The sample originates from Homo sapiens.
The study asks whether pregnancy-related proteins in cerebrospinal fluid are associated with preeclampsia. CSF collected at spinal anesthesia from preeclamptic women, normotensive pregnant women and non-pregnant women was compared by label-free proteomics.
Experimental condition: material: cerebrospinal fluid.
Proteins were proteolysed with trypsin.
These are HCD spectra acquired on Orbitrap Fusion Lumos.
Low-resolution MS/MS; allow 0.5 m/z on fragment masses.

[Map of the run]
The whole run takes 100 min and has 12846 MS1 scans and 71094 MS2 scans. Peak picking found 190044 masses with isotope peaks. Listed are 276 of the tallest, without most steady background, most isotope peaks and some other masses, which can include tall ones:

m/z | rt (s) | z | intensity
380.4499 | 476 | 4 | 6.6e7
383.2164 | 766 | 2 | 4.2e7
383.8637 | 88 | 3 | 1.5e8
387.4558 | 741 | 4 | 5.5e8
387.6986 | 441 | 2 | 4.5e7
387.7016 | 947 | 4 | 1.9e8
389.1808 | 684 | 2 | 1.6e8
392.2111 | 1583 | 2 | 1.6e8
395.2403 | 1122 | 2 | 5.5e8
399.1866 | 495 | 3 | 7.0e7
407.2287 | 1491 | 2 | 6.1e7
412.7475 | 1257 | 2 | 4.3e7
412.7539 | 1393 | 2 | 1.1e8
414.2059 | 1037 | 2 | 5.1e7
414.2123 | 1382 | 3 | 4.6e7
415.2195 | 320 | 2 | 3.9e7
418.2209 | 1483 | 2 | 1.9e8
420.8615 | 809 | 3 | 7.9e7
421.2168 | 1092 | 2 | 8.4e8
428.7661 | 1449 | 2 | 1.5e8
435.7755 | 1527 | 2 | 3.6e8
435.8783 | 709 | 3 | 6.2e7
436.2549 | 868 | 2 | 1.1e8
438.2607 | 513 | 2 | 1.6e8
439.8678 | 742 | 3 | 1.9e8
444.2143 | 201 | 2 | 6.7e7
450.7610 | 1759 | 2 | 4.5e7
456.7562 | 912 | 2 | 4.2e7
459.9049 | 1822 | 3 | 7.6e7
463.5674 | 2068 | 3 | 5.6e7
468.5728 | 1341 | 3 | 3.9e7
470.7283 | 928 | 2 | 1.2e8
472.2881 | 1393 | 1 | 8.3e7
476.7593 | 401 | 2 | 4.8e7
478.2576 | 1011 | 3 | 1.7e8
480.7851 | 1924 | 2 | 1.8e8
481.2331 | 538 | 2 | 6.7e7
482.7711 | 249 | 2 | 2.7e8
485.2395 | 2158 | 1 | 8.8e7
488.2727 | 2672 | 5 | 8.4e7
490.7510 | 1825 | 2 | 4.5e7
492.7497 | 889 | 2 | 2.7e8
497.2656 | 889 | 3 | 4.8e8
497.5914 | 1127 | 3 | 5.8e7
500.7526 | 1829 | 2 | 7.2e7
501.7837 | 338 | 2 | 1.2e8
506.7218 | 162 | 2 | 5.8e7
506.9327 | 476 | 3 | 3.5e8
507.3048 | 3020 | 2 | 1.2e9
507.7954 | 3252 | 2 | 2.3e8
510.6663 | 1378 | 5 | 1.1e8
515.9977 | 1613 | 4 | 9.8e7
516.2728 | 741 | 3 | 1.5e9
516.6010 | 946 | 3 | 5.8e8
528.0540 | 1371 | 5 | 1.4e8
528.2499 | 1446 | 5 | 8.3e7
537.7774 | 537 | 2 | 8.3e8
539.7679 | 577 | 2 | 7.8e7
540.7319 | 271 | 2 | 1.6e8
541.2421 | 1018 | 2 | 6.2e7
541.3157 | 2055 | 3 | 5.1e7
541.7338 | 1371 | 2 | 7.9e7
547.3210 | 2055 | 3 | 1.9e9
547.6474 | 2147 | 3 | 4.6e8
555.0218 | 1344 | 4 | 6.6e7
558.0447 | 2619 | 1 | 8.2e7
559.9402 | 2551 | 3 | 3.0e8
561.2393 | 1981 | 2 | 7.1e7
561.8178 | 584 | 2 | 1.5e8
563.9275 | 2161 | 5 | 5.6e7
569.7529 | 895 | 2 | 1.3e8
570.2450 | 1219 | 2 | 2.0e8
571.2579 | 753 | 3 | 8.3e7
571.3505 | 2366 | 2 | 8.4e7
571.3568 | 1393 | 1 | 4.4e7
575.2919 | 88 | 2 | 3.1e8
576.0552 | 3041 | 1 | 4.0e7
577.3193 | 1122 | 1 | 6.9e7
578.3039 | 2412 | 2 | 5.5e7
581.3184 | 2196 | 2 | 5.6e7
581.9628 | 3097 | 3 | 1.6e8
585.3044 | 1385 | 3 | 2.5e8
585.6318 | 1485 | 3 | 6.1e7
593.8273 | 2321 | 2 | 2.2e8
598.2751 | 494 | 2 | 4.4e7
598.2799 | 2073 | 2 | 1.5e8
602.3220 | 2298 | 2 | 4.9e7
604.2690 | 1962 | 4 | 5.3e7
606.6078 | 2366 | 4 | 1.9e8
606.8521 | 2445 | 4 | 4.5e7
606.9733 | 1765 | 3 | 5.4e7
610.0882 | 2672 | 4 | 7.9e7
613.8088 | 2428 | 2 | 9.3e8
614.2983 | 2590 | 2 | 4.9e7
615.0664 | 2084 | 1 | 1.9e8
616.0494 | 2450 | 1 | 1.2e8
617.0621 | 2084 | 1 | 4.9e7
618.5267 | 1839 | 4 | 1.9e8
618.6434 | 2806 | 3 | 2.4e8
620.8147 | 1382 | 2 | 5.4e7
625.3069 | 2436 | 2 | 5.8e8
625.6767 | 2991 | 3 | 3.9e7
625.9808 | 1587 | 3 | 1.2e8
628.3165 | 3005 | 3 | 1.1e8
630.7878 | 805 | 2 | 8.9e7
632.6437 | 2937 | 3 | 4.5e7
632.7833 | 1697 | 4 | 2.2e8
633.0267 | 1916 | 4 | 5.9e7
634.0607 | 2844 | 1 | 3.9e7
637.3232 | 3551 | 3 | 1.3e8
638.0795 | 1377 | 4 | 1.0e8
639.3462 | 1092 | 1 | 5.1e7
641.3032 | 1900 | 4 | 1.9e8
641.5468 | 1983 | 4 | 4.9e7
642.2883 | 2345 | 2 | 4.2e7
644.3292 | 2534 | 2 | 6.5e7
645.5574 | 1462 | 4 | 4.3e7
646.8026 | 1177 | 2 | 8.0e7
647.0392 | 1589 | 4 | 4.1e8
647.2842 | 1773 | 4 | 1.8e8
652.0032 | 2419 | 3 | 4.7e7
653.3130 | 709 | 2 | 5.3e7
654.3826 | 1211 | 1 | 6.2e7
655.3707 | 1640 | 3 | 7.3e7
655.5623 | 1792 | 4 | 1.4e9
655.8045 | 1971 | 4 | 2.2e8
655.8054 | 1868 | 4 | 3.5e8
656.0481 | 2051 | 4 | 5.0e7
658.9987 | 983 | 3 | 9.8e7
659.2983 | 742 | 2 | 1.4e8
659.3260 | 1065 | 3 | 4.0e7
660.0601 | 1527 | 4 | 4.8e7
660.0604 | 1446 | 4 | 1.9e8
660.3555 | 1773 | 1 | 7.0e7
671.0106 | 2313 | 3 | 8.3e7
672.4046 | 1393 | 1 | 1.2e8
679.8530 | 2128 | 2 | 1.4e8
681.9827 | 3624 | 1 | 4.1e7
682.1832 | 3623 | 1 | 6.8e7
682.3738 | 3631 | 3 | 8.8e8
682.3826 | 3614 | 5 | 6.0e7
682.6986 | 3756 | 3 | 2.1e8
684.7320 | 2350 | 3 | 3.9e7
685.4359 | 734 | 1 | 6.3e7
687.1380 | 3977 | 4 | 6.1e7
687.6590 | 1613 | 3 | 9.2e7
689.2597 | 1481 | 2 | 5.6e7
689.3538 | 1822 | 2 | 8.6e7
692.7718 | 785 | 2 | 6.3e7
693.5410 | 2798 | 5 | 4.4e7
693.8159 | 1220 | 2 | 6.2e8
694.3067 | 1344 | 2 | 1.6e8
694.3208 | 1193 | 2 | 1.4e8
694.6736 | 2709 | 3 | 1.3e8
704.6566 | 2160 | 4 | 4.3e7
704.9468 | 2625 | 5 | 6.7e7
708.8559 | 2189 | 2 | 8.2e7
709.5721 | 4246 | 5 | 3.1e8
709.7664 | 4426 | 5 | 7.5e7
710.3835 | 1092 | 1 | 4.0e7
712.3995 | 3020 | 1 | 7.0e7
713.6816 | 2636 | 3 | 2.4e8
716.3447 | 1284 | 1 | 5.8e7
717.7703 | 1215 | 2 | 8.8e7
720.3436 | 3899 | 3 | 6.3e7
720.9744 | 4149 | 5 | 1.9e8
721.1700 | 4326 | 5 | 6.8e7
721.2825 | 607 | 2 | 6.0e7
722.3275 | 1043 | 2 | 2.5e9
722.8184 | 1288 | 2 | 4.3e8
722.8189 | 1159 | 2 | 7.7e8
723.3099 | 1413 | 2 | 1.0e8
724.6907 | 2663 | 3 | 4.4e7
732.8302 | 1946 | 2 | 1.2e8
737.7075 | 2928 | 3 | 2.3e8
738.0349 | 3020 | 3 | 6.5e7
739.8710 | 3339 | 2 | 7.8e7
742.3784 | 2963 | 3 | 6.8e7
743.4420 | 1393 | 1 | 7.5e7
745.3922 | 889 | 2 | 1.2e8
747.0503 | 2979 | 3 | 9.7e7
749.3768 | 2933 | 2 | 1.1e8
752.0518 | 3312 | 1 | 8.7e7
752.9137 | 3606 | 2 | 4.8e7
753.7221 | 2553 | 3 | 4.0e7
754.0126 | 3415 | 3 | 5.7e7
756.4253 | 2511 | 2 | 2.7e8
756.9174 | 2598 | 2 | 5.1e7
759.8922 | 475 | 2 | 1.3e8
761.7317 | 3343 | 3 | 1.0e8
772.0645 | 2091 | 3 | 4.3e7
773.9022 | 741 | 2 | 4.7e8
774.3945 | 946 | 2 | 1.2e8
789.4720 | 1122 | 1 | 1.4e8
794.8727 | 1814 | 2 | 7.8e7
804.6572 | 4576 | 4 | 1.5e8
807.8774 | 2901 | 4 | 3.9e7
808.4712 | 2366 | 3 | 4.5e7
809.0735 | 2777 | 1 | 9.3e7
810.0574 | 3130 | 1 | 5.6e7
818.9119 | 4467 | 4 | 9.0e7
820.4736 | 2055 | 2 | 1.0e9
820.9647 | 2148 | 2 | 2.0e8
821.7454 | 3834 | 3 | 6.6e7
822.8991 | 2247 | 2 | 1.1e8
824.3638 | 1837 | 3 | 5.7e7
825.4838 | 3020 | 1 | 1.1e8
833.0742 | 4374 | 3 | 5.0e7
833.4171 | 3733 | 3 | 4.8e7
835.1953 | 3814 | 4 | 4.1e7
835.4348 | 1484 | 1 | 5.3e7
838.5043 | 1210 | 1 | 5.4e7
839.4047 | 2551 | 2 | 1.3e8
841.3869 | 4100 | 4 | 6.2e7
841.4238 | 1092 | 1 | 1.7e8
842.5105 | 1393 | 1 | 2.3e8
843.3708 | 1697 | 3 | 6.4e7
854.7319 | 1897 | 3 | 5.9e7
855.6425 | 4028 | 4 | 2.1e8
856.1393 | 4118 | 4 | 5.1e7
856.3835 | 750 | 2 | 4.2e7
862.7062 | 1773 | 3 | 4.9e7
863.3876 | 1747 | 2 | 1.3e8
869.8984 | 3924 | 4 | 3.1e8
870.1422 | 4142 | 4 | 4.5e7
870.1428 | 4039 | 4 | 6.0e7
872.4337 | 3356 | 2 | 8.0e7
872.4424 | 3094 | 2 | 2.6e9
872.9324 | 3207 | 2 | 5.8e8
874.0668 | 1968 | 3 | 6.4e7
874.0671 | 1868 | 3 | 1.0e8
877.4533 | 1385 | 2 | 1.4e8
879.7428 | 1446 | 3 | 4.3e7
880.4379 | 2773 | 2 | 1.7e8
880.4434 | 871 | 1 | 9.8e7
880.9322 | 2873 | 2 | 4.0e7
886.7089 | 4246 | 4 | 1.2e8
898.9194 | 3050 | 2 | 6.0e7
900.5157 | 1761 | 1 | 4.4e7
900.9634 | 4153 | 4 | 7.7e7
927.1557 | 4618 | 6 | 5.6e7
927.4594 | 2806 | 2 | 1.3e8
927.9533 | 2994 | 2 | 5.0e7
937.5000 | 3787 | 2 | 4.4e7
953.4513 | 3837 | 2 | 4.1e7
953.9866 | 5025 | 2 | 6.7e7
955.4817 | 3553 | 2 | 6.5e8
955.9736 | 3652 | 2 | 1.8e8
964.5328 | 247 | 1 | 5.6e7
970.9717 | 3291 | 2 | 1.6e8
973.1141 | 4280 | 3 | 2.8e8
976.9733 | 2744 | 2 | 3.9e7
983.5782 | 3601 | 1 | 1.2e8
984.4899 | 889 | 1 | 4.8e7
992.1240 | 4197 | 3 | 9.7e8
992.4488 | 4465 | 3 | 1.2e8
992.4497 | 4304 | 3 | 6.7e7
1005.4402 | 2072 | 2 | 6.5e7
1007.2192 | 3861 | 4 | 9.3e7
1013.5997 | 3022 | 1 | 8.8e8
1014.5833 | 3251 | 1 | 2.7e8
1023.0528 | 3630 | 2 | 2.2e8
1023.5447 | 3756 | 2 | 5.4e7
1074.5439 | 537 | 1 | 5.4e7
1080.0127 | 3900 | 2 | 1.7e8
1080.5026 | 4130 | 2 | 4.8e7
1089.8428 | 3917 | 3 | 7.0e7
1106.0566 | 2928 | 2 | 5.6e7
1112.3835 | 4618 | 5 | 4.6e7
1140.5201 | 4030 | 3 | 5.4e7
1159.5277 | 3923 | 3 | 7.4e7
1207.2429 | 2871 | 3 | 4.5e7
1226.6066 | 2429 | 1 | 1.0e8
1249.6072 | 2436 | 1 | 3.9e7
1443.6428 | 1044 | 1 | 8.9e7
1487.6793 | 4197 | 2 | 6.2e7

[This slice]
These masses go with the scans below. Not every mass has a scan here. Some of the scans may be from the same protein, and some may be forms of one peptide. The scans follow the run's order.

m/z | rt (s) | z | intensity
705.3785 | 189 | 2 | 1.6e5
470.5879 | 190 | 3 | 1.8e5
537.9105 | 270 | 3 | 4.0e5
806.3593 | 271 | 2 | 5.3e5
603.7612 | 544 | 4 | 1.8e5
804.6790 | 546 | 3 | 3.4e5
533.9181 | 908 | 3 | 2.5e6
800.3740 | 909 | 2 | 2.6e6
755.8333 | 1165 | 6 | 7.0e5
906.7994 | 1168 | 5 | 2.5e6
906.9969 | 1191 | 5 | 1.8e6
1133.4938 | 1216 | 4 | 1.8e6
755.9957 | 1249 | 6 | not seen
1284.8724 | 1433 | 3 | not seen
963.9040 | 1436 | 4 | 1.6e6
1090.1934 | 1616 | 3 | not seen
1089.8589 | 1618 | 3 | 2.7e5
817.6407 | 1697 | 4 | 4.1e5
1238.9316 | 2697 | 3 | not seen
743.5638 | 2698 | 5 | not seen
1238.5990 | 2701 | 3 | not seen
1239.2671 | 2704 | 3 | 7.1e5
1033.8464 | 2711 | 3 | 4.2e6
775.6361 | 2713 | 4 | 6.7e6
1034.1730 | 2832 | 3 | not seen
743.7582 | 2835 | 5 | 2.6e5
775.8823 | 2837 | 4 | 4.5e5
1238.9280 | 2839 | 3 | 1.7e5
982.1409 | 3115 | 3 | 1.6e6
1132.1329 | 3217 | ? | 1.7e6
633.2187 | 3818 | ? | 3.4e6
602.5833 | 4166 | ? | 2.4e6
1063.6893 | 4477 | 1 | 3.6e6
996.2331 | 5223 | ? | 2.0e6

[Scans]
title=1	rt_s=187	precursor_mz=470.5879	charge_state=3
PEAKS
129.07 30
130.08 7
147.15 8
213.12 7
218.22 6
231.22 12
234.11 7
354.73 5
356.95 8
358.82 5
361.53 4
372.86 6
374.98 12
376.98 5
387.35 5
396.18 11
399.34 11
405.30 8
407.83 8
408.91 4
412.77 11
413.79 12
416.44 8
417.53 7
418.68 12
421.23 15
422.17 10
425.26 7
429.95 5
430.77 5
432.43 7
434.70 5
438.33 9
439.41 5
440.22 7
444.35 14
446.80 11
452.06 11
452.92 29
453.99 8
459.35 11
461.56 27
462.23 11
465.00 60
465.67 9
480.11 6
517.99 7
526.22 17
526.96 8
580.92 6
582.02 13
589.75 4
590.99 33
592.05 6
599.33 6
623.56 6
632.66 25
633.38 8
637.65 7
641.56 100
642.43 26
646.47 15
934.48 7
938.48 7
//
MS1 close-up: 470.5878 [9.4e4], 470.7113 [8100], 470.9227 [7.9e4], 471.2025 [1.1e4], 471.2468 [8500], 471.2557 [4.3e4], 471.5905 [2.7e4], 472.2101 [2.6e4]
Peptide call: KTELPREHANSK (confidence 99%)
From: SPARC-like protein 1 (SPARCL1, Q14515)
Matched peaks:
129.07  y1-H2O
147.15  y1
213.12  b2-NH3
234.11  y2
421.23  y7(2+)
444.35  a4
465.00  precursor-H2O(3+)
526.22  y9(2+)
582.02  y10-H2O(2+)
590.99  y10(2+)
632.66  b11(2+) or y11-H2O(2+)
641.56  y11(2+)
938.48  y8

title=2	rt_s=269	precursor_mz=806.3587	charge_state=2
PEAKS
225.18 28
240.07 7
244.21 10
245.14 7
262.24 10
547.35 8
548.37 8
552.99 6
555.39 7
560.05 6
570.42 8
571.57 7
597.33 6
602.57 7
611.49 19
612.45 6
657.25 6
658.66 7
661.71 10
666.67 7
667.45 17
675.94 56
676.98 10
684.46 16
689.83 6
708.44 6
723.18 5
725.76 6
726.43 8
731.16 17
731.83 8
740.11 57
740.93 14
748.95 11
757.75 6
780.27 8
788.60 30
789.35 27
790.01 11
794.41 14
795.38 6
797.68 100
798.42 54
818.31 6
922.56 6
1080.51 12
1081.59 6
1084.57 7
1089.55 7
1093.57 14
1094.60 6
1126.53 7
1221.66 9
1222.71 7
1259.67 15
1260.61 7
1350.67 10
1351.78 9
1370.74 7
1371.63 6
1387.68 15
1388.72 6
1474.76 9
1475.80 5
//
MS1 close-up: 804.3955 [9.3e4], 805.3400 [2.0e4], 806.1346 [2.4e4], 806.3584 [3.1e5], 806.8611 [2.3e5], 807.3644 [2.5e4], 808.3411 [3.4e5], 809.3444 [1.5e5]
Peptide call: HSQGLRDQGNQEQD (confidence 99%)
From: SPARC-like protein 1 (SPARCL1, Q14515)
Matched peaks:
225.18  b2
244.21  y2-H2O
262.24  y2
547.35  b10(2+)
611.49  b11(2+)
675.94  b12(2+)
740.11  b13(2+)
794.41  b7
795.38  b7 M+1
797.68  precursor-H2O(2+)
818.31  y7
922.56  b8
1089.55  y9
1093.57  b10
1094.60  b10 M+1
1221.66  b11
1222.71  b11 M+1
1259.67  y11
1260.61  y11 M+1
1350.67  b12
1351.78  b12 M+1
1370.74  y12-NH3
1371.63  y12-NH3 M+1
1387.68  y12
1388.72  y12 M+1
1474.76  y13
1475.80  y13 M+1

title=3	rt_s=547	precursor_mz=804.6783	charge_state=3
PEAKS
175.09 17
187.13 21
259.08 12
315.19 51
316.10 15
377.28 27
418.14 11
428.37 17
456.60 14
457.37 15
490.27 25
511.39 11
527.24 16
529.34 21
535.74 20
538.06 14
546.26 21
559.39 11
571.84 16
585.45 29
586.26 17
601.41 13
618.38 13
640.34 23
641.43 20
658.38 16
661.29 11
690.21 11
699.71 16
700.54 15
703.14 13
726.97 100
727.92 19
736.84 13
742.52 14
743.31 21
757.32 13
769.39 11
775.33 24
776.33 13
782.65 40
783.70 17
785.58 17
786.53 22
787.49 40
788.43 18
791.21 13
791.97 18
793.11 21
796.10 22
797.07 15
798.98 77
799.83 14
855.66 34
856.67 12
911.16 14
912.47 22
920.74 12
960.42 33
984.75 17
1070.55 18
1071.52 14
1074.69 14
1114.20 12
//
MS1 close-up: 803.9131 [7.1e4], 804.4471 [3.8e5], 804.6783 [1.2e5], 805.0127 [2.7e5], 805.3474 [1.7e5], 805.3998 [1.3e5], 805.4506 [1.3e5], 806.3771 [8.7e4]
Peptide call: GEEEEEKEPGEVGTHNDNQER (confidence 99%)
From: SPARC-like protein 1 (SPARCL1, Q14515)
Matched peaks:
175.09  y1
187.13  b2
529.34  b9(2+) or y4-NH3
535.74  y9(2+)
546.26  y4
585.45  y10(2+)
661.29  y5
726.97  y13(2+)
757.32  y6-H2O
775.33  y6
776.33  y6 M+1
798.98  precursor-H2O(3+)
855.66  y15(2+)
912.47  y7
960.42  b8
984.75  y17(2+)
1070.55  y9
1071.52  y9 M+1

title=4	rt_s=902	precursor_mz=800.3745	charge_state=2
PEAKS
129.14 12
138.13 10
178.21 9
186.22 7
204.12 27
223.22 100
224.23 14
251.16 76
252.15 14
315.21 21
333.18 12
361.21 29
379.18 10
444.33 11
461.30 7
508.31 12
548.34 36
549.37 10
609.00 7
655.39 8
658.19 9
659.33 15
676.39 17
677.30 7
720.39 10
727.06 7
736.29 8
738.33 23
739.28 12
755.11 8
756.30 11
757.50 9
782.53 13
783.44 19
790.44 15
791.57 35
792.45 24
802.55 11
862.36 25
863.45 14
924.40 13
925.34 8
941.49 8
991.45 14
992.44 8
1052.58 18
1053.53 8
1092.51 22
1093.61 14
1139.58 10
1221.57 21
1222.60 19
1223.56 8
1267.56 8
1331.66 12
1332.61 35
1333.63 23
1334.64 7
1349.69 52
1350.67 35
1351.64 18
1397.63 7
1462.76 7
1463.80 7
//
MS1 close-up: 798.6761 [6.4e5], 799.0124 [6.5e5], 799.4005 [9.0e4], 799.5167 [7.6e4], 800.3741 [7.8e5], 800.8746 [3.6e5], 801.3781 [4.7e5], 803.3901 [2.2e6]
Peptide call: HIQETEWQSQEGK (confidence 99%)
From: SPARC-like protein 1 (SPARCL1, Q14515)
Matched peaks:
129.14  y1-H2O
186.22  y2-H2O
204.12  y2
223.22  a2
251.16  b2
315.21  y3-H2O
333.18  y3
361.21  b3-H2O
379.18  b3
461.30  y4
508.31  b4
548.34  y5
549.37  y5 M+1
659.33  y6-NH3
676.39  y6
677.30  y6 M+1
720.39  b6-H2O
738.33  b6
739.28  b6 M+1
791.57  precursor-H2O(2+)
862.36  y7
863.45  y7 M+1
924.40  b7
925.34  b7 M+1
991.45  y8
992.44  y8 M+1
1052.58  b8
1053.53  b8 M+1
1092.51  y9
1093.61  y9 M+1
1139.58  b9
1221.57  y10
1222.60  y10 M+1
1267.56  b10
1331.66  y11-H2O
1332.61  y11-NH3
1333.63  y11-NH3 M+1
1349.69  y11
1350.67  y11 M+1
1462.76  y12
1463.80  y12 M+1

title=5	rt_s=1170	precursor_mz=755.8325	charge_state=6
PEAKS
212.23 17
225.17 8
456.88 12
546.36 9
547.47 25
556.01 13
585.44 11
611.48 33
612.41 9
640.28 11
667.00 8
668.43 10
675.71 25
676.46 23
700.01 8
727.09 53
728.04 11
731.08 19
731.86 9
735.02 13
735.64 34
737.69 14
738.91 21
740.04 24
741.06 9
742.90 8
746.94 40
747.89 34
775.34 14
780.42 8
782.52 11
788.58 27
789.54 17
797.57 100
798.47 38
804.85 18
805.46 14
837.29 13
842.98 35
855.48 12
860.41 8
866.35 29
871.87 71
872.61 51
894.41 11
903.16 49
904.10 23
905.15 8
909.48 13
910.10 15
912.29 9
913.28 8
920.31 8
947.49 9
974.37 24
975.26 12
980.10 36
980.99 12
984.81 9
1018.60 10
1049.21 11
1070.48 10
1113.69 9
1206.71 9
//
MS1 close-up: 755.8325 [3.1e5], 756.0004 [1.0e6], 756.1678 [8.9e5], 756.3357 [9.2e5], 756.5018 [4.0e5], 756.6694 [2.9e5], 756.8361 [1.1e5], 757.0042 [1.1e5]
Against scan 3, the neutral mass is about 2117.94 Da heavier. The peaks in common include scan 3's y4, y6, y7, y9, y10(2+) and y13(2+).
Peptide call: HSQGLRDQGNQEQDPNISNGEEEEEKEPGEVGTHNDNQER (confidence 99%)
From: SPARC-like protein 1 (SPARCL1, Q14515)
Matched peaks:
225.17  b2
456.88  y7(2+)
546.36  y4
547.47  b10(2+)
585.44  y10(2+)
611.48  b11(2+)
667.00  b12-H2O(2+)
727.09  y13(2+)
740.04  b13(2+)
775.34  y6
797.57  b14(2+)
804.85  y21(3+)
842.98  y22(3+)
855.48  y15(2+) or b23(3+)
871.87  y23(3+)
894.41  y7-H2O or a8
903.16  b16(2+)
912.29  y7
980.10  y26(3+)
1049.21  y18(2+)
1070.48  y9
1113.69  y19(2+)
1206.71  y21(2+)

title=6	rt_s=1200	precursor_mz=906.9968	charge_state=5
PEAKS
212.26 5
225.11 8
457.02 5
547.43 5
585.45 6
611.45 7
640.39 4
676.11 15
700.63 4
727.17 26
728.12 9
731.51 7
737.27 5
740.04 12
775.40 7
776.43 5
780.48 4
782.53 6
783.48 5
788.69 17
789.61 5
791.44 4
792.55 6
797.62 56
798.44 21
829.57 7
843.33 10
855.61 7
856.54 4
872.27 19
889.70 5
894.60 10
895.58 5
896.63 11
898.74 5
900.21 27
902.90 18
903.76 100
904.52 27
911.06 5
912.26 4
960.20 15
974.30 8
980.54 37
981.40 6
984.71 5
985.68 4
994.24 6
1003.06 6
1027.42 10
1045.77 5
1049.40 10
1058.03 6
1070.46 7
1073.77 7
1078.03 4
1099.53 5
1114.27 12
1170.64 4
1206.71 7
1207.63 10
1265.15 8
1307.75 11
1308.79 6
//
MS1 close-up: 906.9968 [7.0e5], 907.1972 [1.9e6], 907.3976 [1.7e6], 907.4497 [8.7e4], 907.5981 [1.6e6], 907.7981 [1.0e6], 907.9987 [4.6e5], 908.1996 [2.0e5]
Peptide call: HSQGLRDQGNQEQDPNISN[Deamidated]GEEEEEKEPGEVGTHNDNQER (confidence 40%)
From: SPARC-like protein 1 (SPARCL1, Q14515), if the peptide is right
Matched peaks:
225.11  b2
547.43  b10(2+)
585.45  y10(2+)
611.45  b11(2+)
676.11  b12(2+)
727.17  y13(2+)
740.04  b13(2+)
775.40  y6
791.44  y14(2+)
797.62  b14(2+)
843.33  y22(3+)
872.27  y23(3+)
902.90  b16(2+)
903.76  precursor-H2O(5+)
974.30  y26-H2O(3+)
980.54  y26(3+)
1003.06  b18(2+)
1027.42  b27(3+)
1049.40  y18(2+)
1070.46  y9
1206.71  y21(2+)
1207.63  b33(3+)
1307.75  y23(2+)

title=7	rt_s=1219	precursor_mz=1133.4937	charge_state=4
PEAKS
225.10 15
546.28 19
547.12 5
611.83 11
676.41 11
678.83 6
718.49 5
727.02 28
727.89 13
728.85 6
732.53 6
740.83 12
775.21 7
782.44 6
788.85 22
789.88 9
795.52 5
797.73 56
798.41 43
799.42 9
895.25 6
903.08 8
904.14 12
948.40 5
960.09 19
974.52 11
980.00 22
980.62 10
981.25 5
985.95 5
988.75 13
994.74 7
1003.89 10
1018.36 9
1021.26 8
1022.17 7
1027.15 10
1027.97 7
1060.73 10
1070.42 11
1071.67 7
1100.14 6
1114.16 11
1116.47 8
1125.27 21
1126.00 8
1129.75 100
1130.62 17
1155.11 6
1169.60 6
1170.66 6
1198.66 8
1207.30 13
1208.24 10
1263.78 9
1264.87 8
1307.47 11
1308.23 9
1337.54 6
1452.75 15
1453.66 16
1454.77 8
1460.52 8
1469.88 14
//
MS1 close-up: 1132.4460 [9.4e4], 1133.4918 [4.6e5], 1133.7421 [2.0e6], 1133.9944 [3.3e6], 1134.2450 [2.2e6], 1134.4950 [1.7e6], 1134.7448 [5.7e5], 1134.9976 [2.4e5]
Peptide call: HSQ[Deamidated]GLRDQGNQEQDPNISNGEEEEEKEPGEVGTHNDNQER (confidence 35%); else HSQGLRDQGNQ[Deamidated]EQDPNISNGEEEEEKEPGEVGTHNDNQER (confidence 25%); else HSQGLRDQ[Deamidated]GNQEQDPNISNGEEEEEKEPGEVGTHNDNQER (confidence 15%); else HSQGLRDQGN[Deamidated]QEQDPNISNGEEEEEKEPGEVGTHNDNQER (confidence 5%)
From: SPARC-like protein 1 (SPARCL1, Q14515), if the peptide is right
Matched peaks (first sequence):
225.10  b2
546.28  y4
547.12  y4 M+1
611.83  b11(2+)
676.41  b12(2+)
727.02  y13(2+)
740.83  b13(2+)
775.21  y6
795.52  b7
797.73  b14(2+)
960.09  b17(2+)
980.00  y26(3+)
1018.36  y27(3+)
1027.15  b27(3+)
1060.73  b19(2+) or y28(3+)
1070.42  y9
1169.60  y10
1263.78  y22(2+)
1307.47  y23(2+)
1337.54  y12-H2O
1452.75  y13

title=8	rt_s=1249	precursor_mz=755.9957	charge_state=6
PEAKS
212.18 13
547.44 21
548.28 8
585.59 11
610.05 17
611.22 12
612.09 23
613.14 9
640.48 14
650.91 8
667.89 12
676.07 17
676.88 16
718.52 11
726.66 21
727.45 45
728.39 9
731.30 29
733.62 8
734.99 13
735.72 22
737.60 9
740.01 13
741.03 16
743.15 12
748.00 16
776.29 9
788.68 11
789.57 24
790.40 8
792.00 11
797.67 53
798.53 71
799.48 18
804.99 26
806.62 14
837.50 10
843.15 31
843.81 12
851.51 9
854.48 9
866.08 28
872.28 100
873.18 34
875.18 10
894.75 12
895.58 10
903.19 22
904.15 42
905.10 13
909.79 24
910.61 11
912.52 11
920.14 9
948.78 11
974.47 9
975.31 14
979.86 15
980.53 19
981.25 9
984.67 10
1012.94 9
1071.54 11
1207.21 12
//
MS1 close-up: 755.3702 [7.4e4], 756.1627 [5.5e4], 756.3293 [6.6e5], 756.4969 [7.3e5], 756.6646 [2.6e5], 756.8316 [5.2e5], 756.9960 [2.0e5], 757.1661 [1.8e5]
Peptide call: HSQGLRDQGNQEQDPNISNGEEEEEKEPGEVGTHNDNQ[Deamidated]ER (confidence 40%); else HSQGLRDQGNQEQDPNISNGEEEEEKEPGEVGTHNDN[Deamidated]QER (confidence 30%); else HSQGLRDQGNQEQDPNISNGEEEEEKEPGEVGTHN[Deamidated]DNQER (confidence 15%)
From: SPARC-like protein 1 (SPARCL1, Q14515)
Matched peaks (first sequence):
547.44  y4 or b10(2+)
676.07  b12(2+)
727.45  y13(2+)
740.01  b13(2+)
776.29  y6
792.00  y14(2+)
797.67  b14(2+)
843.15  y22(3+)
872.28  y23(3+)
903.19  b16(2+)
1071.54  y9
1207.21  y21(2+) or b33(3+)

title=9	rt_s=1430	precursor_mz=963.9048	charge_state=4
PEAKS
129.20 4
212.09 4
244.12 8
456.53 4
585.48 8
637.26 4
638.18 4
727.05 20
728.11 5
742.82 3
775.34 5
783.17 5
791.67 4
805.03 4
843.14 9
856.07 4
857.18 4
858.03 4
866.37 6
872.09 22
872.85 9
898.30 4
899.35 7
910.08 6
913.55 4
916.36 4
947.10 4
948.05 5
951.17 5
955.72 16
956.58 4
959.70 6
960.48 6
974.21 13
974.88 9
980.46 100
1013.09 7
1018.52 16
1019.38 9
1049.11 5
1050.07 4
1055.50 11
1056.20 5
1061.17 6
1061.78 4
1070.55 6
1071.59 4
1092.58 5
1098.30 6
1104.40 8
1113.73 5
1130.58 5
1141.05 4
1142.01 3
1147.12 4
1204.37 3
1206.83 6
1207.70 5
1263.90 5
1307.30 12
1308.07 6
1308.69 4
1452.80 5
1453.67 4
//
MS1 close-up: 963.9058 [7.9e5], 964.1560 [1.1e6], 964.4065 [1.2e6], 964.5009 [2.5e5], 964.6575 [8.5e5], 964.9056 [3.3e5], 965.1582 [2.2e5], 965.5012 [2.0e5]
Peptide call: DQGNQEQ[Deamidated]DPNISNGEEEEEKEPGEVGTHNDNQER (confidence 30%); else DQGNQ[Deamidated]EQDPNISNGEEEEEKEPGEVGTHNDNQER (confidence 30%); else DQGN[Deamidated]QEQDPNISNGEEEEEKEPGEVGTHNDNQER (confidence 20%); else DQGNQEQDPNISN[Deamidated]GEEEEEKEPGEVGTHNDNQER (confidence 5%)
From: SPARC-like protein 1 (SPARCL1, Q14515)
Matched peaks (first sequence):
244.12  b2
727.05  y13(2+)
775.34  y6
783.17  b7-H2O
872.09  y23(3+)
898.30  b8-H2O
916.36  b8
974.21  y26-NH3(3+) or y26-H2O(3+)
1018.52  y27(3+)
1049.11  y18(2+)
1055.50  y28-NH3(3+) or y28-H2O(3+)
1070.55  y9
1071.59  y9 M+1
1307.30  y23(2+)

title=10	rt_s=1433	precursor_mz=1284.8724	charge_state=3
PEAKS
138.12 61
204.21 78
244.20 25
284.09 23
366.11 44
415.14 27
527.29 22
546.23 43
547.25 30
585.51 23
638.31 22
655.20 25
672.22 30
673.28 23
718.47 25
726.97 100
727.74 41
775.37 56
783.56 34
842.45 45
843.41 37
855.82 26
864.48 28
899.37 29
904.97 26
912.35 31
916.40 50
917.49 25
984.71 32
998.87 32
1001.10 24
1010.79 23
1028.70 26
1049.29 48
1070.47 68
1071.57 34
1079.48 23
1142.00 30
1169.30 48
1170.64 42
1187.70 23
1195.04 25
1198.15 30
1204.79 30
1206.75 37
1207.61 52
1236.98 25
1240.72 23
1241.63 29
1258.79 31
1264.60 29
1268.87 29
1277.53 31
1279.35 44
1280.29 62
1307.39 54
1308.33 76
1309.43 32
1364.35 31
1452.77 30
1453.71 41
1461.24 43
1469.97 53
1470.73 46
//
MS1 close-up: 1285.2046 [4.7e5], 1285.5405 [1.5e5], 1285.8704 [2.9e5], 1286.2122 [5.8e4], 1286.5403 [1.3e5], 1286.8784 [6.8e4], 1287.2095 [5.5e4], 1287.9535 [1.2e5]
Against scan 5, this peptide measures about 677.36 Da lighter. Shared peaks include that scan's y4, y6, y7, y9, y10(2+), y13(2+), y18(2+) and y21(2+).
Peptide call: DQGNQ[Deamidated]EQDPNISNGEEEEEKEPGEVGTHNDNQER (confidence 60%); else DQGNQEQ[Deamidated]DPNISNGEEEEEKEPGEVGTHNDNQER (confidence 10%); else DQGN[Deamidated]QEQDPNISNGEEEEEKEPGEVGTHNDNQER (confidence 5%); else DQGNQEQDPNISN[Deamidated]GEEEEEKEPGEVGTHNDNQER (confidence 5%)
From: SPARC-like protein 1 (SPARCL1, Q14515)
Matched peaks (first sequence):
244.20  b2
284.09  b3-NH3
415.14  b4
546.23  y4
585.51  y10(2+)
655.20  b6-H2O
726.97  y13(2+)
775.37  y6
899.37  b8-NH3
912.35  y7
916.40  b8
917.49  b8 M+1
984.71  y17(2+)
998.87  b18-H2O(2+)
1049.29  y18(2+)
1070.47  y9
1071.57  y9 M+1
1206.75  y21(2+)
1240.72  b22-H2O(2+) or y33-H2O(3+)
1307.39  y23(2+)
1452.77  y13

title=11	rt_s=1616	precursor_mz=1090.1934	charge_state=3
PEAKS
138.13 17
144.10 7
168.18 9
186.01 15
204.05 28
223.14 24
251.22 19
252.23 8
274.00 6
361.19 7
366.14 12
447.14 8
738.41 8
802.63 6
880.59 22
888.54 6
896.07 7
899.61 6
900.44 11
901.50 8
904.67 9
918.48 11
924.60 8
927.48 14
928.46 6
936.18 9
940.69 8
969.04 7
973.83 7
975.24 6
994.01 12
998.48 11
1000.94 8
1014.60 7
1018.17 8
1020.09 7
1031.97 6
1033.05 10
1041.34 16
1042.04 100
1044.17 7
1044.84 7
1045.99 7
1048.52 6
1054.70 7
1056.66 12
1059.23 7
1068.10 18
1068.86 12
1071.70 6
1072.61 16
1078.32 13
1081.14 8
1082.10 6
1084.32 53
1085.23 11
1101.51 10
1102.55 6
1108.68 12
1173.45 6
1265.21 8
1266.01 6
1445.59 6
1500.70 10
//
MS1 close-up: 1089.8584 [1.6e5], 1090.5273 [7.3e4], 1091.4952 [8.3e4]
Peptide call: HIQETEWQSQEGKTGLEAISNHKETEEK via the M+2 peak (confidence 85%)
From: SPARC-like protein 1 (SPARCL1, Q14515)
Matched peaks:
223.14  a2
251.22  b2
361.19  b3-H2O
738.41  b6
900.44  y7
924.60  b7
936.18  y17(2+)
1014.60  y8
1018.17  b18-H2O(2+)
1044.17  y27(3+)
1101.51  y9
1102.55  y9 M+1
1265.21  y22(2+)

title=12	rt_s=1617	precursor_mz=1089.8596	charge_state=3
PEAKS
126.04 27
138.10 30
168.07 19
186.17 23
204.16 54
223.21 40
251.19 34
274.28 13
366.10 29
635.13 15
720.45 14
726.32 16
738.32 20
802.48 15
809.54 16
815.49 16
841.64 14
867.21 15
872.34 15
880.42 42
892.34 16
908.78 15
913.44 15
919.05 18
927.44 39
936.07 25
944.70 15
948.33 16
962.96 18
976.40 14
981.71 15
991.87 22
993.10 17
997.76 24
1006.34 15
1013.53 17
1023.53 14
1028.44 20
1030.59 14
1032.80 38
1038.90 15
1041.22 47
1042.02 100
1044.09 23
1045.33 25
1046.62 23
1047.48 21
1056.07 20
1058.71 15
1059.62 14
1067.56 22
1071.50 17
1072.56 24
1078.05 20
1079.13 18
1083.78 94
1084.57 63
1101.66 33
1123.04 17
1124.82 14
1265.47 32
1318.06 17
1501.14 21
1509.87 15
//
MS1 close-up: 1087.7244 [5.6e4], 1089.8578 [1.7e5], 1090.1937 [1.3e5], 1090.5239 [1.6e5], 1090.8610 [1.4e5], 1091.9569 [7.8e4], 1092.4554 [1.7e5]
Peptide call: no confident match

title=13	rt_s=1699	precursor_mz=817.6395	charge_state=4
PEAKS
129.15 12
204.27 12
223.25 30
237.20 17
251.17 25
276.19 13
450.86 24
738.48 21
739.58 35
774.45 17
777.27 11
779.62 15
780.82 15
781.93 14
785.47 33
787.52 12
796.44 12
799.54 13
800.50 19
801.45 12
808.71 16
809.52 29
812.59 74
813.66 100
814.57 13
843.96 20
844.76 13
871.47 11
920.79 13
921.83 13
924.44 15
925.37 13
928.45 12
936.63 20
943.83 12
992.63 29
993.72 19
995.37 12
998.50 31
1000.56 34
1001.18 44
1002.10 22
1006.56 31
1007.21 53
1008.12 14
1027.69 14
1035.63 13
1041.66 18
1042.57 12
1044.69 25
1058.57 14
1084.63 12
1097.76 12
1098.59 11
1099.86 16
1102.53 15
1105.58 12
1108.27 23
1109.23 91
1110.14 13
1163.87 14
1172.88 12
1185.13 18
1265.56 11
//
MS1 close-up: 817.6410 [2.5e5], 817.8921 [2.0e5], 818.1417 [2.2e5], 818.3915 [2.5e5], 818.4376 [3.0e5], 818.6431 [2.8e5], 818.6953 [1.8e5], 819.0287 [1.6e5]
Against scan 4, the neutral mass is about 1667.79 Da heavier. Shared peaks include that scan's b2, b6 and b7.
Peptide call: HIQETEWQSQEGKTGLEAISN[Deamidated]HKETEEK (confidence 80%)
From: SPARC-like protein 1 (SPARCL1, Q14515), if the peptide is right
Matched peaks:
129.15  y1-H2O
223.25  a2
251.17  b2
276.19  y2
450.86  y7(2+)
738.48  b6
739.58  y20(3+)
843.96  y15(2+)
924.44  b7
936.63  y17(2+)
998.50  b26(3+) or y8-NH3
1001.18  y18(2+)
1006.56  y26(3+)
1102.53  y9
1172.88  y21(2+)
1265.56  y22(2+)

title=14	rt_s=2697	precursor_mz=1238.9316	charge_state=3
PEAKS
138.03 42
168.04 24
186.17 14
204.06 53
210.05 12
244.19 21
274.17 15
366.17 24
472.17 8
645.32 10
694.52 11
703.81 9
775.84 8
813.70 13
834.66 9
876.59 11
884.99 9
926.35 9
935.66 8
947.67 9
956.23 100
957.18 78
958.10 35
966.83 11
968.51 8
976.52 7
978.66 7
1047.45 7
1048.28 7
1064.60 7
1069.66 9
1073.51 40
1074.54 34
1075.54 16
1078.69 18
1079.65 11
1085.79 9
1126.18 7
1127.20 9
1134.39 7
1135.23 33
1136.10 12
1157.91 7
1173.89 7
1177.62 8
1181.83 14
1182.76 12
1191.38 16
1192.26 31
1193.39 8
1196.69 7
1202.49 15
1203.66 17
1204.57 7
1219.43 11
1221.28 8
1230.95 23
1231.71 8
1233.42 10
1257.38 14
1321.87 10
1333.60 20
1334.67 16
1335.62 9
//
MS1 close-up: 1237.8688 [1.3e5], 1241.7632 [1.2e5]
Peptide call: TGLEAISN[Deamidated]HKETEEKTVSEALLMEPTDDGNTTPR (confidence 55%); else TGLEAISNHKETEEKTVSEALLMEPTDDGNTTPR via the M+1 peak (confidence 20%)
From: SPARC-like protein 1 (SPARCL1, Q14515), if the peptide is right
Matched peaks (first sequence):
244.19  a3
472.17  b5
645.32  y6
947.67  b26(3+)
976.52  y9
978.66  b18(2+)
1069.66  b20-H2O(2+)
1073.51  y10
1074.54  y10 M+1
1078.69  b20(2+)
1126.18  b21-H2O(2+)
1135.23  b21(2+)
1202.49  y11
1257.38  b23(2+)
1321.87  b24(2+)
1333.60  y12
1334.67  y12 M+1

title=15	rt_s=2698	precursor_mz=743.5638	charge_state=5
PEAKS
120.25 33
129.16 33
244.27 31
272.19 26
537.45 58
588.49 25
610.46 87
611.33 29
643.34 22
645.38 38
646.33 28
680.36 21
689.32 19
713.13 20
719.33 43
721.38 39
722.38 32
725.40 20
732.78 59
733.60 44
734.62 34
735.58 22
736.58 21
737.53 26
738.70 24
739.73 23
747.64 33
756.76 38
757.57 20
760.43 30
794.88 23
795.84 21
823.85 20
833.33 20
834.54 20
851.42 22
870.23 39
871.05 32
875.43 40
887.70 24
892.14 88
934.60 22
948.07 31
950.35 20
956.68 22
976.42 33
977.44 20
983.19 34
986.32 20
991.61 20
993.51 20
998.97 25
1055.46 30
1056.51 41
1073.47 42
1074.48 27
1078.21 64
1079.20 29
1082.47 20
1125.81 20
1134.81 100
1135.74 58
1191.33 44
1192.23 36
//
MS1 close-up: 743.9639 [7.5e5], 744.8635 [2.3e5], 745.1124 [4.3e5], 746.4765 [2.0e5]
Peptide call: TGLEAISNHKETEEKTVSEALLMEPTDDGNTTPR (confidence 90%)
From: SPARC-like protein 1 (SPARCL1, Q14515)
Matched peaks:
244.27  a3
272.19  y2 or b3
537.45  y10(2+)
588.49  y5
645.38  y6
719.33  b20(3+)
756.76  b21(3+)
760.43  y7
875.43  y8
934.60  b17(2+)
976.42  y9
977.44  y9 M+1
1055.46  y10-H2O
1073.47  y10
1074.48  y10 M+1
1078.21  b20(2+)
1125.81  b21-H2O(2+)
1134.81  b21(2+)
1191.33  b22(2+)

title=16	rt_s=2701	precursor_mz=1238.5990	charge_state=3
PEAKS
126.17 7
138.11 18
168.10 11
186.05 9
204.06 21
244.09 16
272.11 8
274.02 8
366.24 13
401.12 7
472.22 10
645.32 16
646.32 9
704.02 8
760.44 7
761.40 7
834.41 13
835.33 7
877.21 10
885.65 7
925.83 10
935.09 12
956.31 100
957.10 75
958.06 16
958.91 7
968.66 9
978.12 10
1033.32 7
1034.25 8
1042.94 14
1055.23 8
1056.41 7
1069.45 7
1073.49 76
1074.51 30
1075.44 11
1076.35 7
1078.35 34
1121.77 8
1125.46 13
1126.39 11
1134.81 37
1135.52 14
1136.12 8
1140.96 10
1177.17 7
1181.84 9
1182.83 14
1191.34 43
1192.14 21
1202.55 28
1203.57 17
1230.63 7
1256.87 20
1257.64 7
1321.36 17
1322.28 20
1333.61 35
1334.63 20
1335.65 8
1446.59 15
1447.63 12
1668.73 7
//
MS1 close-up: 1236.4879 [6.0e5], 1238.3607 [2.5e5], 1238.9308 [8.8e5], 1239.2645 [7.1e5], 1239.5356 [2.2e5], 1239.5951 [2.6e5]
The same neutral mass as scan 15, in a different charge state and at about the same time. Shared peaks include that scan's b20(2+), b21(2+), b22(2+), y6, y7 and y10.
Peptide call: TGLEAISNHKETEEKTVSEALLMEPTDDGNTTPR (confidence 90%)
From: SPARC-like protein 1 (SPARCL1, Q14515)
Matched peaks:
244.09  a3
272.11  y2 or b3
401.12  b4
472.22  b5
645.32  y6
646.32  y6 M+1
760.44  y7
834.41  b15(2+)
978.12  b18(2+)
1042.94  b19(2+) or b29(3+)
1073.49  y10
1074.51  y10 M+1
1078.35  b20(2+)
1134.81  b21(2+)
1191.34  b22(2+)
1202.55  y11
1203.57  y11 M+1
1256.87  b23(2+)
1321.36  b24(2+)
1333.61  y12
1334.63  y12 M+1
1446.59  y13
1447.63  y13 M+1

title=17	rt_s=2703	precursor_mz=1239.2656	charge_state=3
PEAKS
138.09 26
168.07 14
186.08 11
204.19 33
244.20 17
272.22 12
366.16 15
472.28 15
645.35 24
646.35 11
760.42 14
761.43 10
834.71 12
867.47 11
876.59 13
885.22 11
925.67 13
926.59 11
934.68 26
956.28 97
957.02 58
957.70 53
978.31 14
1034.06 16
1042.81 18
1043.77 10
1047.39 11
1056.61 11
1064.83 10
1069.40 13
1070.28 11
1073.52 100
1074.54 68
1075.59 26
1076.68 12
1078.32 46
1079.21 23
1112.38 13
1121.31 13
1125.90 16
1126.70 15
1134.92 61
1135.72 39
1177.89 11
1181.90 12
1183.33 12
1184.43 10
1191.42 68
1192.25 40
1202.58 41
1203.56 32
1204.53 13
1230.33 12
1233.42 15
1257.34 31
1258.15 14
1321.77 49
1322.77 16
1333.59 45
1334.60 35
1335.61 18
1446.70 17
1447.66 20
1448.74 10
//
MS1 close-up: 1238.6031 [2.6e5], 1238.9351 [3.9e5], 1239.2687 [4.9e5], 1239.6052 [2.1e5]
Peptide call: TGLEAISN[Deamidated]HKETEEKTVSEALLMEPTDDGNTTPR via the M+1 peak (confidence 80%); else TGLEAISNHKETEEKTVSEALLMEPTDDGNTTPR via the M+2 peak (confidence 10%)
From: SPARC-like protein 1 (SPARCL1, Q14515)
Matched peaks (first sequence):
244.20  a3
272.22  y2 or b3
472.28  b5
645.35  y6
646.35  y6 M+1
760.42  y7
978.31  b18(2+)
1034.06  b19-H2O(2+)
1073.52  y10
1074.54  y10 M+1
1078.32  b20(2+)
1134.92  b21(2+)
1191.42  b22(2+)
1202.58  y11
1203.56  y11 M+1
1257.34  b23(2+)
1321.77  b24(2+)
1333.59  y12
1334.60  y12 M+1
1446.70  y13

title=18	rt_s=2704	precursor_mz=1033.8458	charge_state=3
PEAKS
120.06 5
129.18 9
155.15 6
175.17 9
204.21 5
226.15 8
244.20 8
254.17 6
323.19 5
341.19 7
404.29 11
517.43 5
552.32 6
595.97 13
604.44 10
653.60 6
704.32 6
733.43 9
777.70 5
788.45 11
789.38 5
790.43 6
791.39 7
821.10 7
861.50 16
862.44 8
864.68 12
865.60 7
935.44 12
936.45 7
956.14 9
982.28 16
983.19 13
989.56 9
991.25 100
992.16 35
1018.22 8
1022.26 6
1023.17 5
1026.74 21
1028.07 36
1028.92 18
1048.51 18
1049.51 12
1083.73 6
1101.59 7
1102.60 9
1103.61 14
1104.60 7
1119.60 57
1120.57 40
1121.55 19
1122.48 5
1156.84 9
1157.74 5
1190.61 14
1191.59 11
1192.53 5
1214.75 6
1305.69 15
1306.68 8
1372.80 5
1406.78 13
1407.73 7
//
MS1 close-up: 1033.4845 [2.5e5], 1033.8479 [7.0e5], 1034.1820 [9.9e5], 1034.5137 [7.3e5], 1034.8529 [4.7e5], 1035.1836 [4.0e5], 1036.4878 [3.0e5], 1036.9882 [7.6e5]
Peptide call: KLSENTDFLAPGVSSFTDSNQQESITKR (confidence 99%)
From: SPARC-like protein 1 (SPARCL1, Q14515)
Matched peaks:
120.06  imm F
175.17  y1
404.29  y3
517.43  y4
552.32  y9(2+)
595.97  y10(2+)
604.44  y5
733.43  y6
788.45  b7
789.38  b7 M+1
821.10  y14(2+)
861.50  y7
862.44  y7 M+1
864.68  y15(2+)
935.44  b8
936.45  b8 M+1
989.56  y8
991.25  y18(2+)
1026.74  y19(2+)
1028.07  precursor-H2O(3+)
1048.51  b9
1049.51  b9 M+1
1101.59  b10-H2O
1102.60  b10-NH3
1103.61  y9
1104.60  y9 M+1
1119.60  b10
1120.57  b10 M+1
1156.84  y21(2+)
1190.61  y10
1191.59  y10 M+1
1305.69  y11
1306.68  y11 M+1
1372.80  b13
1406.78  y12
1407.73  y12 M+1

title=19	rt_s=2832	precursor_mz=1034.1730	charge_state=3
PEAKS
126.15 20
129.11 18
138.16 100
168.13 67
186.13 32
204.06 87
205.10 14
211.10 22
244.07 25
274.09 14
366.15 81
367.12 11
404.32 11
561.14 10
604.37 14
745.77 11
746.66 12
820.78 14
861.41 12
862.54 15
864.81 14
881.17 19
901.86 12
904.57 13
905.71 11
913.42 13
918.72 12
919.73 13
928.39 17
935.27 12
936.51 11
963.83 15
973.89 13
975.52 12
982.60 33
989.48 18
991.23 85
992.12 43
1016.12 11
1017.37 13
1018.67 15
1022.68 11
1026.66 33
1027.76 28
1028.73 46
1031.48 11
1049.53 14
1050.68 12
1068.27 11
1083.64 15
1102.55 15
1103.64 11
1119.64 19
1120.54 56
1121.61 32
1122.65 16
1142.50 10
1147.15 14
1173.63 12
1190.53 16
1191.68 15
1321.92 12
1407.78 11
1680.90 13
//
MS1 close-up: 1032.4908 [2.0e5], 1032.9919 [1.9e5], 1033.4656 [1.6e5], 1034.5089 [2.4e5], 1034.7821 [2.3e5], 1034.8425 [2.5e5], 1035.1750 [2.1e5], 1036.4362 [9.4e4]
Relative to scan 18, this peptide measures about 0.98 Da heavier. Shared peaks include that scan's y5, y7, y8, y10, y14(2+), y15(2+), y18(2+) and y19(2+).
Peptide call: KLSEN[Deamidated]TDFLAPGVSSFTDSNQQESITKR (confidence 75%)
From: SPARC-like protein 1 (SPARCL1, Q14515), if the peptide is right
Matched peaks:
404.32  y3
604.37  y5
820.78  y14(2+)
861.41  y7
864.81  y15(2+)
989.48  y8
991.23  y18(2+)
1026.66  y19(2+)
1031.48  b9-H2O
1049.53  b9
1050.68  b9 M+1
1102.55  b10-H2O
1120.54  b10 or b21(2+)
1173.63  y10-NH3
1190.53  y10
1191.68  y10 M+1
1321.92  y24(2+)

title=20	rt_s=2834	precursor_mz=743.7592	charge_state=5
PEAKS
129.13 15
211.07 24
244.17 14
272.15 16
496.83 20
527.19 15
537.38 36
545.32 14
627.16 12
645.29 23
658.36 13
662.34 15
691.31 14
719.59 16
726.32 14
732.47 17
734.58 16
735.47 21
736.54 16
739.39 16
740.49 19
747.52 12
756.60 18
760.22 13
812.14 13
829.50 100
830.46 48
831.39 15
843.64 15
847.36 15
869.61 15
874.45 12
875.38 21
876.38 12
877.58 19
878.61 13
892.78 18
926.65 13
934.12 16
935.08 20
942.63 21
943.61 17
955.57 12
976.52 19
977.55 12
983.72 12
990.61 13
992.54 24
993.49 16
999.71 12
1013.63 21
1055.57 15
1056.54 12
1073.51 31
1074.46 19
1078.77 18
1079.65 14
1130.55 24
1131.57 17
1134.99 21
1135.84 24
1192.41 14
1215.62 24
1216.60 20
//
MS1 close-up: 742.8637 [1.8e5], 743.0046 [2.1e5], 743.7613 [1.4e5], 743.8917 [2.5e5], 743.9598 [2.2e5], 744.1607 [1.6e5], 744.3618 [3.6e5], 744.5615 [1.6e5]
Compared with scan 15, the neutral mass is about 0.98 Da heavier. The peaks in common include that scan's b17(2+), b21(2+), y6, y7, y8, y9, y10 and y10(2+).
Peptide call: TGLEAISN[Deamidated]HKETEEKTVSEALLMEPTDDGNTTPR (confidence 65%)
From: SPARC-like protein 1 (SPARCL1, Q14515), if the peptide is right
Matched peaks:
244.17  a3
272.15  y2 or b3
537.38  y10(2+)
645.29  y6
740.49  precursor-H2O(5+)
760.22  y7
875.38  y8
876.38  y8 M+1
935.08  b17(2+)
976.52  y9
977.55  y9 M+1
1055.57  y10-H2O
1056.54  y10-H2O M+1
1073.51  y10
1074.46  y10 M+1
1078.77  b20(2+)
1134.99  b21(2+)

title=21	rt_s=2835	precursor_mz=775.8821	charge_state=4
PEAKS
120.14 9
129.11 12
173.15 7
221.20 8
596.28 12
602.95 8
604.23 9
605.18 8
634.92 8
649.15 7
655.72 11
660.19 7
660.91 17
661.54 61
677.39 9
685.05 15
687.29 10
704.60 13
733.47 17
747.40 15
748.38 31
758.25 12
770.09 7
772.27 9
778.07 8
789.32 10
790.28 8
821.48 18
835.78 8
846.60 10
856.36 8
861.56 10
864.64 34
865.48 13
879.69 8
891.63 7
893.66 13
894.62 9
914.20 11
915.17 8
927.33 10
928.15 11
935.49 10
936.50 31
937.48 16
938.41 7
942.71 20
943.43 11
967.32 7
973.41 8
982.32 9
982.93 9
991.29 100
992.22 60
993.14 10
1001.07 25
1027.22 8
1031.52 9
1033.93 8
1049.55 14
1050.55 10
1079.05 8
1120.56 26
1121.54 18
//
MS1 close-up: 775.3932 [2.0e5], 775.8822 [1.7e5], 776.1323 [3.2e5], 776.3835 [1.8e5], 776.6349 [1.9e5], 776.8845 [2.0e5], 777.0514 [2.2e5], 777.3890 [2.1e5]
Peptide call: KLSENTDFLAPGVSSFTDSNQ[Deamidated]QESITKR (confidence 45%); else KLSEN[Deamidated]TDFLAPGVSSFTDSNQQESITKR (confidence 30%); else KLSENTDFLAPGVSSFTDSN[Deamidated]QQESITKR (confidence 10%); else KLSENTDFLAPGVSSFTDSNQQ[Deamidated]ESITKR (confidence 5%)
From: SPARC-like protein 1 (SPARCL1, Q14515)
Matched peaks (first sequence):
120.14  imm F
596.28  y10(2+)
604.23  y5
661.54  y18(3+)
704.60  y12(2+)
733.47  y6
778.07  y13(2+)
821.48  y14(2+)
861.56  y7
864.64  y15(2+)
935.49  b8
943.43  y17(2+)
973.41  y8-NH3
991.29  y18(2+)
1027.22  y19(2+)
1031.52  b9-NH3
1120.56  b21(2+)

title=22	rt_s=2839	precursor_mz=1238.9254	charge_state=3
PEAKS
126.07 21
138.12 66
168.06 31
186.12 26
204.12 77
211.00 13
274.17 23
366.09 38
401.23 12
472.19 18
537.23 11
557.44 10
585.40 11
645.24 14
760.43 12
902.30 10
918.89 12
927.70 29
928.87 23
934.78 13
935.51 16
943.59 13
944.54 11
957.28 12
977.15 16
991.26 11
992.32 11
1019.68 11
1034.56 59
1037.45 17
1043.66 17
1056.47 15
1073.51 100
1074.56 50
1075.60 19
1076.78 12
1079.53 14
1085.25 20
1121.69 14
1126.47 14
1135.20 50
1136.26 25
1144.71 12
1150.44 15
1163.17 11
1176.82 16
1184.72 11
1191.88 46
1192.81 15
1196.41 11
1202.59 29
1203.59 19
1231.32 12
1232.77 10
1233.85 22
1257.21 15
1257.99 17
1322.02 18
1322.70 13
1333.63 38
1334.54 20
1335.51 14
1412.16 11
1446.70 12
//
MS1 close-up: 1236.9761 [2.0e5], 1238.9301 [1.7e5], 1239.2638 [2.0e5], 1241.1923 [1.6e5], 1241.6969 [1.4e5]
Compared with scan 15, this peptide measures about 0.97 Da heavier. The peaks in common include that scan's b21(2+), y6, y7, y10 and y10(2+).
Peptide call: TGLEAISN[Deamidated]HKETEEKTVSEALLMEPTDDGNTTPR (confidence 75%)
From: SPARC-like protein 1 (SPARCL1, Q14515), if the peptide is right
Matched peaks:
401.23  b4
472.19  b5
537.23  y10(2+)
585.40  b6
645.24  y6
760.43  y7
977.15  y26(3+)
1056.47  y10-NH3
1073.51  y10
1074.56  y10 M+1
1135.20  b21(2+)
1191.88  b22(2+)
1202.59  y11
1203.59  y11 M+1
1257.21  b23(2+)
1322.02  b24(2+)
1333.63  y12
1334.54  y12 M+1
1446.70  y13

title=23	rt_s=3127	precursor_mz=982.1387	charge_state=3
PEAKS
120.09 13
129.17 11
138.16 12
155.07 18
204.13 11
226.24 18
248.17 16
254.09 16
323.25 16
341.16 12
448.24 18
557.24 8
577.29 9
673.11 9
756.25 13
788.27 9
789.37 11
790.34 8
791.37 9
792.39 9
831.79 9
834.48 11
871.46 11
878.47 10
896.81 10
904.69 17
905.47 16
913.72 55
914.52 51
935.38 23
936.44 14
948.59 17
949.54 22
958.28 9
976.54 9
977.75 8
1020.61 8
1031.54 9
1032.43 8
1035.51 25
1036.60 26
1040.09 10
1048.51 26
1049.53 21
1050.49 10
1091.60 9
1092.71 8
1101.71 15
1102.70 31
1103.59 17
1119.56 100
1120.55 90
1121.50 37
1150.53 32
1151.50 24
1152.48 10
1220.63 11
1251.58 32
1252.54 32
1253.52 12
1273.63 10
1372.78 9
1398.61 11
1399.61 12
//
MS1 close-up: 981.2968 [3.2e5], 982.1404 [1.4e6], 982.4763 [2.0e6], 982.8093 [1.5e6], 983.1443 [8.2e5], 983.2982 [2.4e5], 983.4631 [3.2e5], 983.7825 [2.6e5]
Compared with scan 18, the neutral mass is about 155.12 Da lighter. Shared peaks include that scan's b7, b8, b9, b10 and b13. Moved by the same mass: that scan's y8 to 834.48 (y7 here), y9 to 948.59 (y8 here), y10 to 1035.51 (y9 here), y11 to 1150.53 (y10 here), y12 to 1251.58 (y11 here).
Peptide call: KLSENTDFLAPGVSSFTDSNQ[Deamidated]QESITK (confidence 60%); else KLSENTDFLAPGVSSFTDSNQQ[Deamidated]ESITK (confidence 30%)
From: SPARC-like protein 1 (SPARCL1, Q14515)
Matched peaks (first sequence):
120.09  imm F
129.17  y1-H2O
248.17  y2
448.24  y4
577.29  y5
788.27  b7
834.48  y7
913.72  y17(2+)
935.38  b8
936.44  b8 M+1
948.59  y8
1020.61  a9
1031.54  b9-NH3
1035.51  y9
1048.51  b9
1049.53  b9 M+1
1091.60  a10
1119.56  b10
1150.53  y10
1151.50  y10 M+1
1251.58  y11
1252.54  y11 M+1
1273.63  b12
1372.78  b13
1398.61  y12
1399.61  b26(2+) or y26-H2O(2+)

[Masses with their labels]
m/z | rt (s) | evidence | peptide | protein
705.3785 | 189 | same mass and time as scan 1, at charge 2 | KTELPREHANSK | SPARCL1
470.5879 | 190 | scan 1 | KTELPREHANSK | SPARCL1
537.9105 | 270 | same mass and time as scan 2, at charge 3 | HSQGLRDQGNQEQD | SPARCL1
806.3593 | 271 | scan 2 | HSQGLRDQGNQEQD | SPARCL1
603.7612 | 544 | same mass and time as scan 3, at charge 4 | GEEEEEKEPGEVGTHNDNQER | SPARCL1
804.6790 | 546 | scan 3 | GEEEEEKEPGEVGTHNDNQER | SPARCL1
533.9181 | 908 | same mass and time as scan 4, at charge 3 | HIQETEWQSQEGK | SPARCL1
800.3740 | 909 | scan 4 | HIQETEWQSQEGK | SPARCL1
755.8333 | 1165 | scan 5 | HSQGLRDQGNQEQDPNISNGEEEEEKEPGEVGTHNDNQER | SPARCL1
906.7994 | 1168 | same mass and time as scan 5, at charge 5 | HSQGLRDQGNQEQDPNISNGEEEEEKEPGEVGTHNDNQER | SPARCL1
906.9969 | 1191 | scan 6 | HSQGLRDQGNQEQDPNISN[Deamidated]GEEEEEKEPGEVGTHNDNQER (only a guess) | SPARCL1, if the peptide is right
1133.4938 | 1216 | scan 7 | HSQ[Deamidated]GLRDQGNQEQDPNISNGEEEEEKEPGEVGTHNDNQER (only a guess) | SPARCL1, if the peptide is right
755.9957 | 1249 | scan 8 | HSQGLRDQGNQEQDPNISNGEEEEEKEPGEVGTHNDNQ[Deamidated]ER (site uncertain) | SPARCL1
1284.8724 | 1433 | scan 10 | DQGNQ[Deamidated]EQDPNISNGEEEEEKEPGEVGTHNDNQER (site uncertain) | SPARCL1
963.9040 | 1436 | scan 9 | DQGNQEQ[Deamidated]DPNISNGEEEEEKEPGEVGTHNDNQER (site uncertain) | SPARCL1
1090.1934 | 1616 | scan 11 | HIQETEWQSQEGKTGLEAISNHKETEEK via the M+2 peak | SPARCL1
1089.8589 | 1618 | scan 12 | no label | -
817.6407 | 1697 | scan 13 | HIQETEWQSQEGKTGLEAISN[Deamidated]HKETEEK (uncertain) | SPARCL1, if the peptide is right
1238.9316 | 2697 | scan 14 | TGLEAISN[Deamidated]HKETEEKTVSEALLMEPTDDGNTTPR (uncertain) | SPARCL1, if the peptide is right
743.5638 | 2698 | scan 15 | TGLEAISNHKETEEKTVSEALLMEPTDDGNTTPR | SPARCL1
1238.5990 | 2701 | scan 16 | TGLEAISNHKETEEKTVSEALLMEPTDDGNTTPR | SPARCL1
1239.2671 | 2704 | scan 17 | TGLEAISN[Deamidated]HKETEEKTVSEALLMEPTDDGNTTPR via the M+1 peak (uncertain) | SPARCL1
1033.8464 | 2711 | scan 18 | KLSENTDFLAPGVSSFTDSNQQESITKR | SPARCL1
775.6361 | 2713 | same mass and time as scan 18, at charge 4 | KLSENTDFLAPGVSSFTDSNQQESITKR | SPARCL1
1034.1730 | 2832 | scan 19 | KLSEN[Deamidated]TDFLAPGVSSFTDSNQQESITKR (uncertain) | SPARCL1, if the peptide is right
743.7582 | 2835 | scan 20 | TGLEAISN[Deamidated]HKETEEKTVSEALLMEPTDDGNTTPR (uncertain) | SPARCL1, if the peptide is right
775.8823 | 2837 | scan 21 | KLSENTDFLAPGVSSFTDSNQ[Deamidated]QESITKR (site uncertain) | SPARCL1
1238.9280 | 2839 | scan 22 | TGLEAISN[Deamidated]HKETEEKTVSEALLMEPTDDGNTTPR (uncertain) | SPARCL1, if the peptide is right
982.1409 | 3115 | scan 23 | KLSENTDFLAPGVSSFTDSNQ[Deamidated]QESITK (site uncertain) | SPARCL1
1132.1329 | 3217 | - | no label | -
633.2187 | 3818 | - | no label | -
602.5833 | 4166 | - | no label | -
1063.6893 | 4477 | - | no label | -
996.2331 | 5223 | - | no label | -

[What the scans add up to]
- Scans 1, 2, 3, 4, 5, 8, 9, 10, 11, 15, 16, 17, 18, 21 and 23: 10 peptides of SPARC-like protein 1 (SPARCL1, Q14515). These scans cover residues 133-160, 181-232 and 287-333 of its 664 residues. Scans 6, 7, 13, 14, 19, 20 and 22 may belong here too.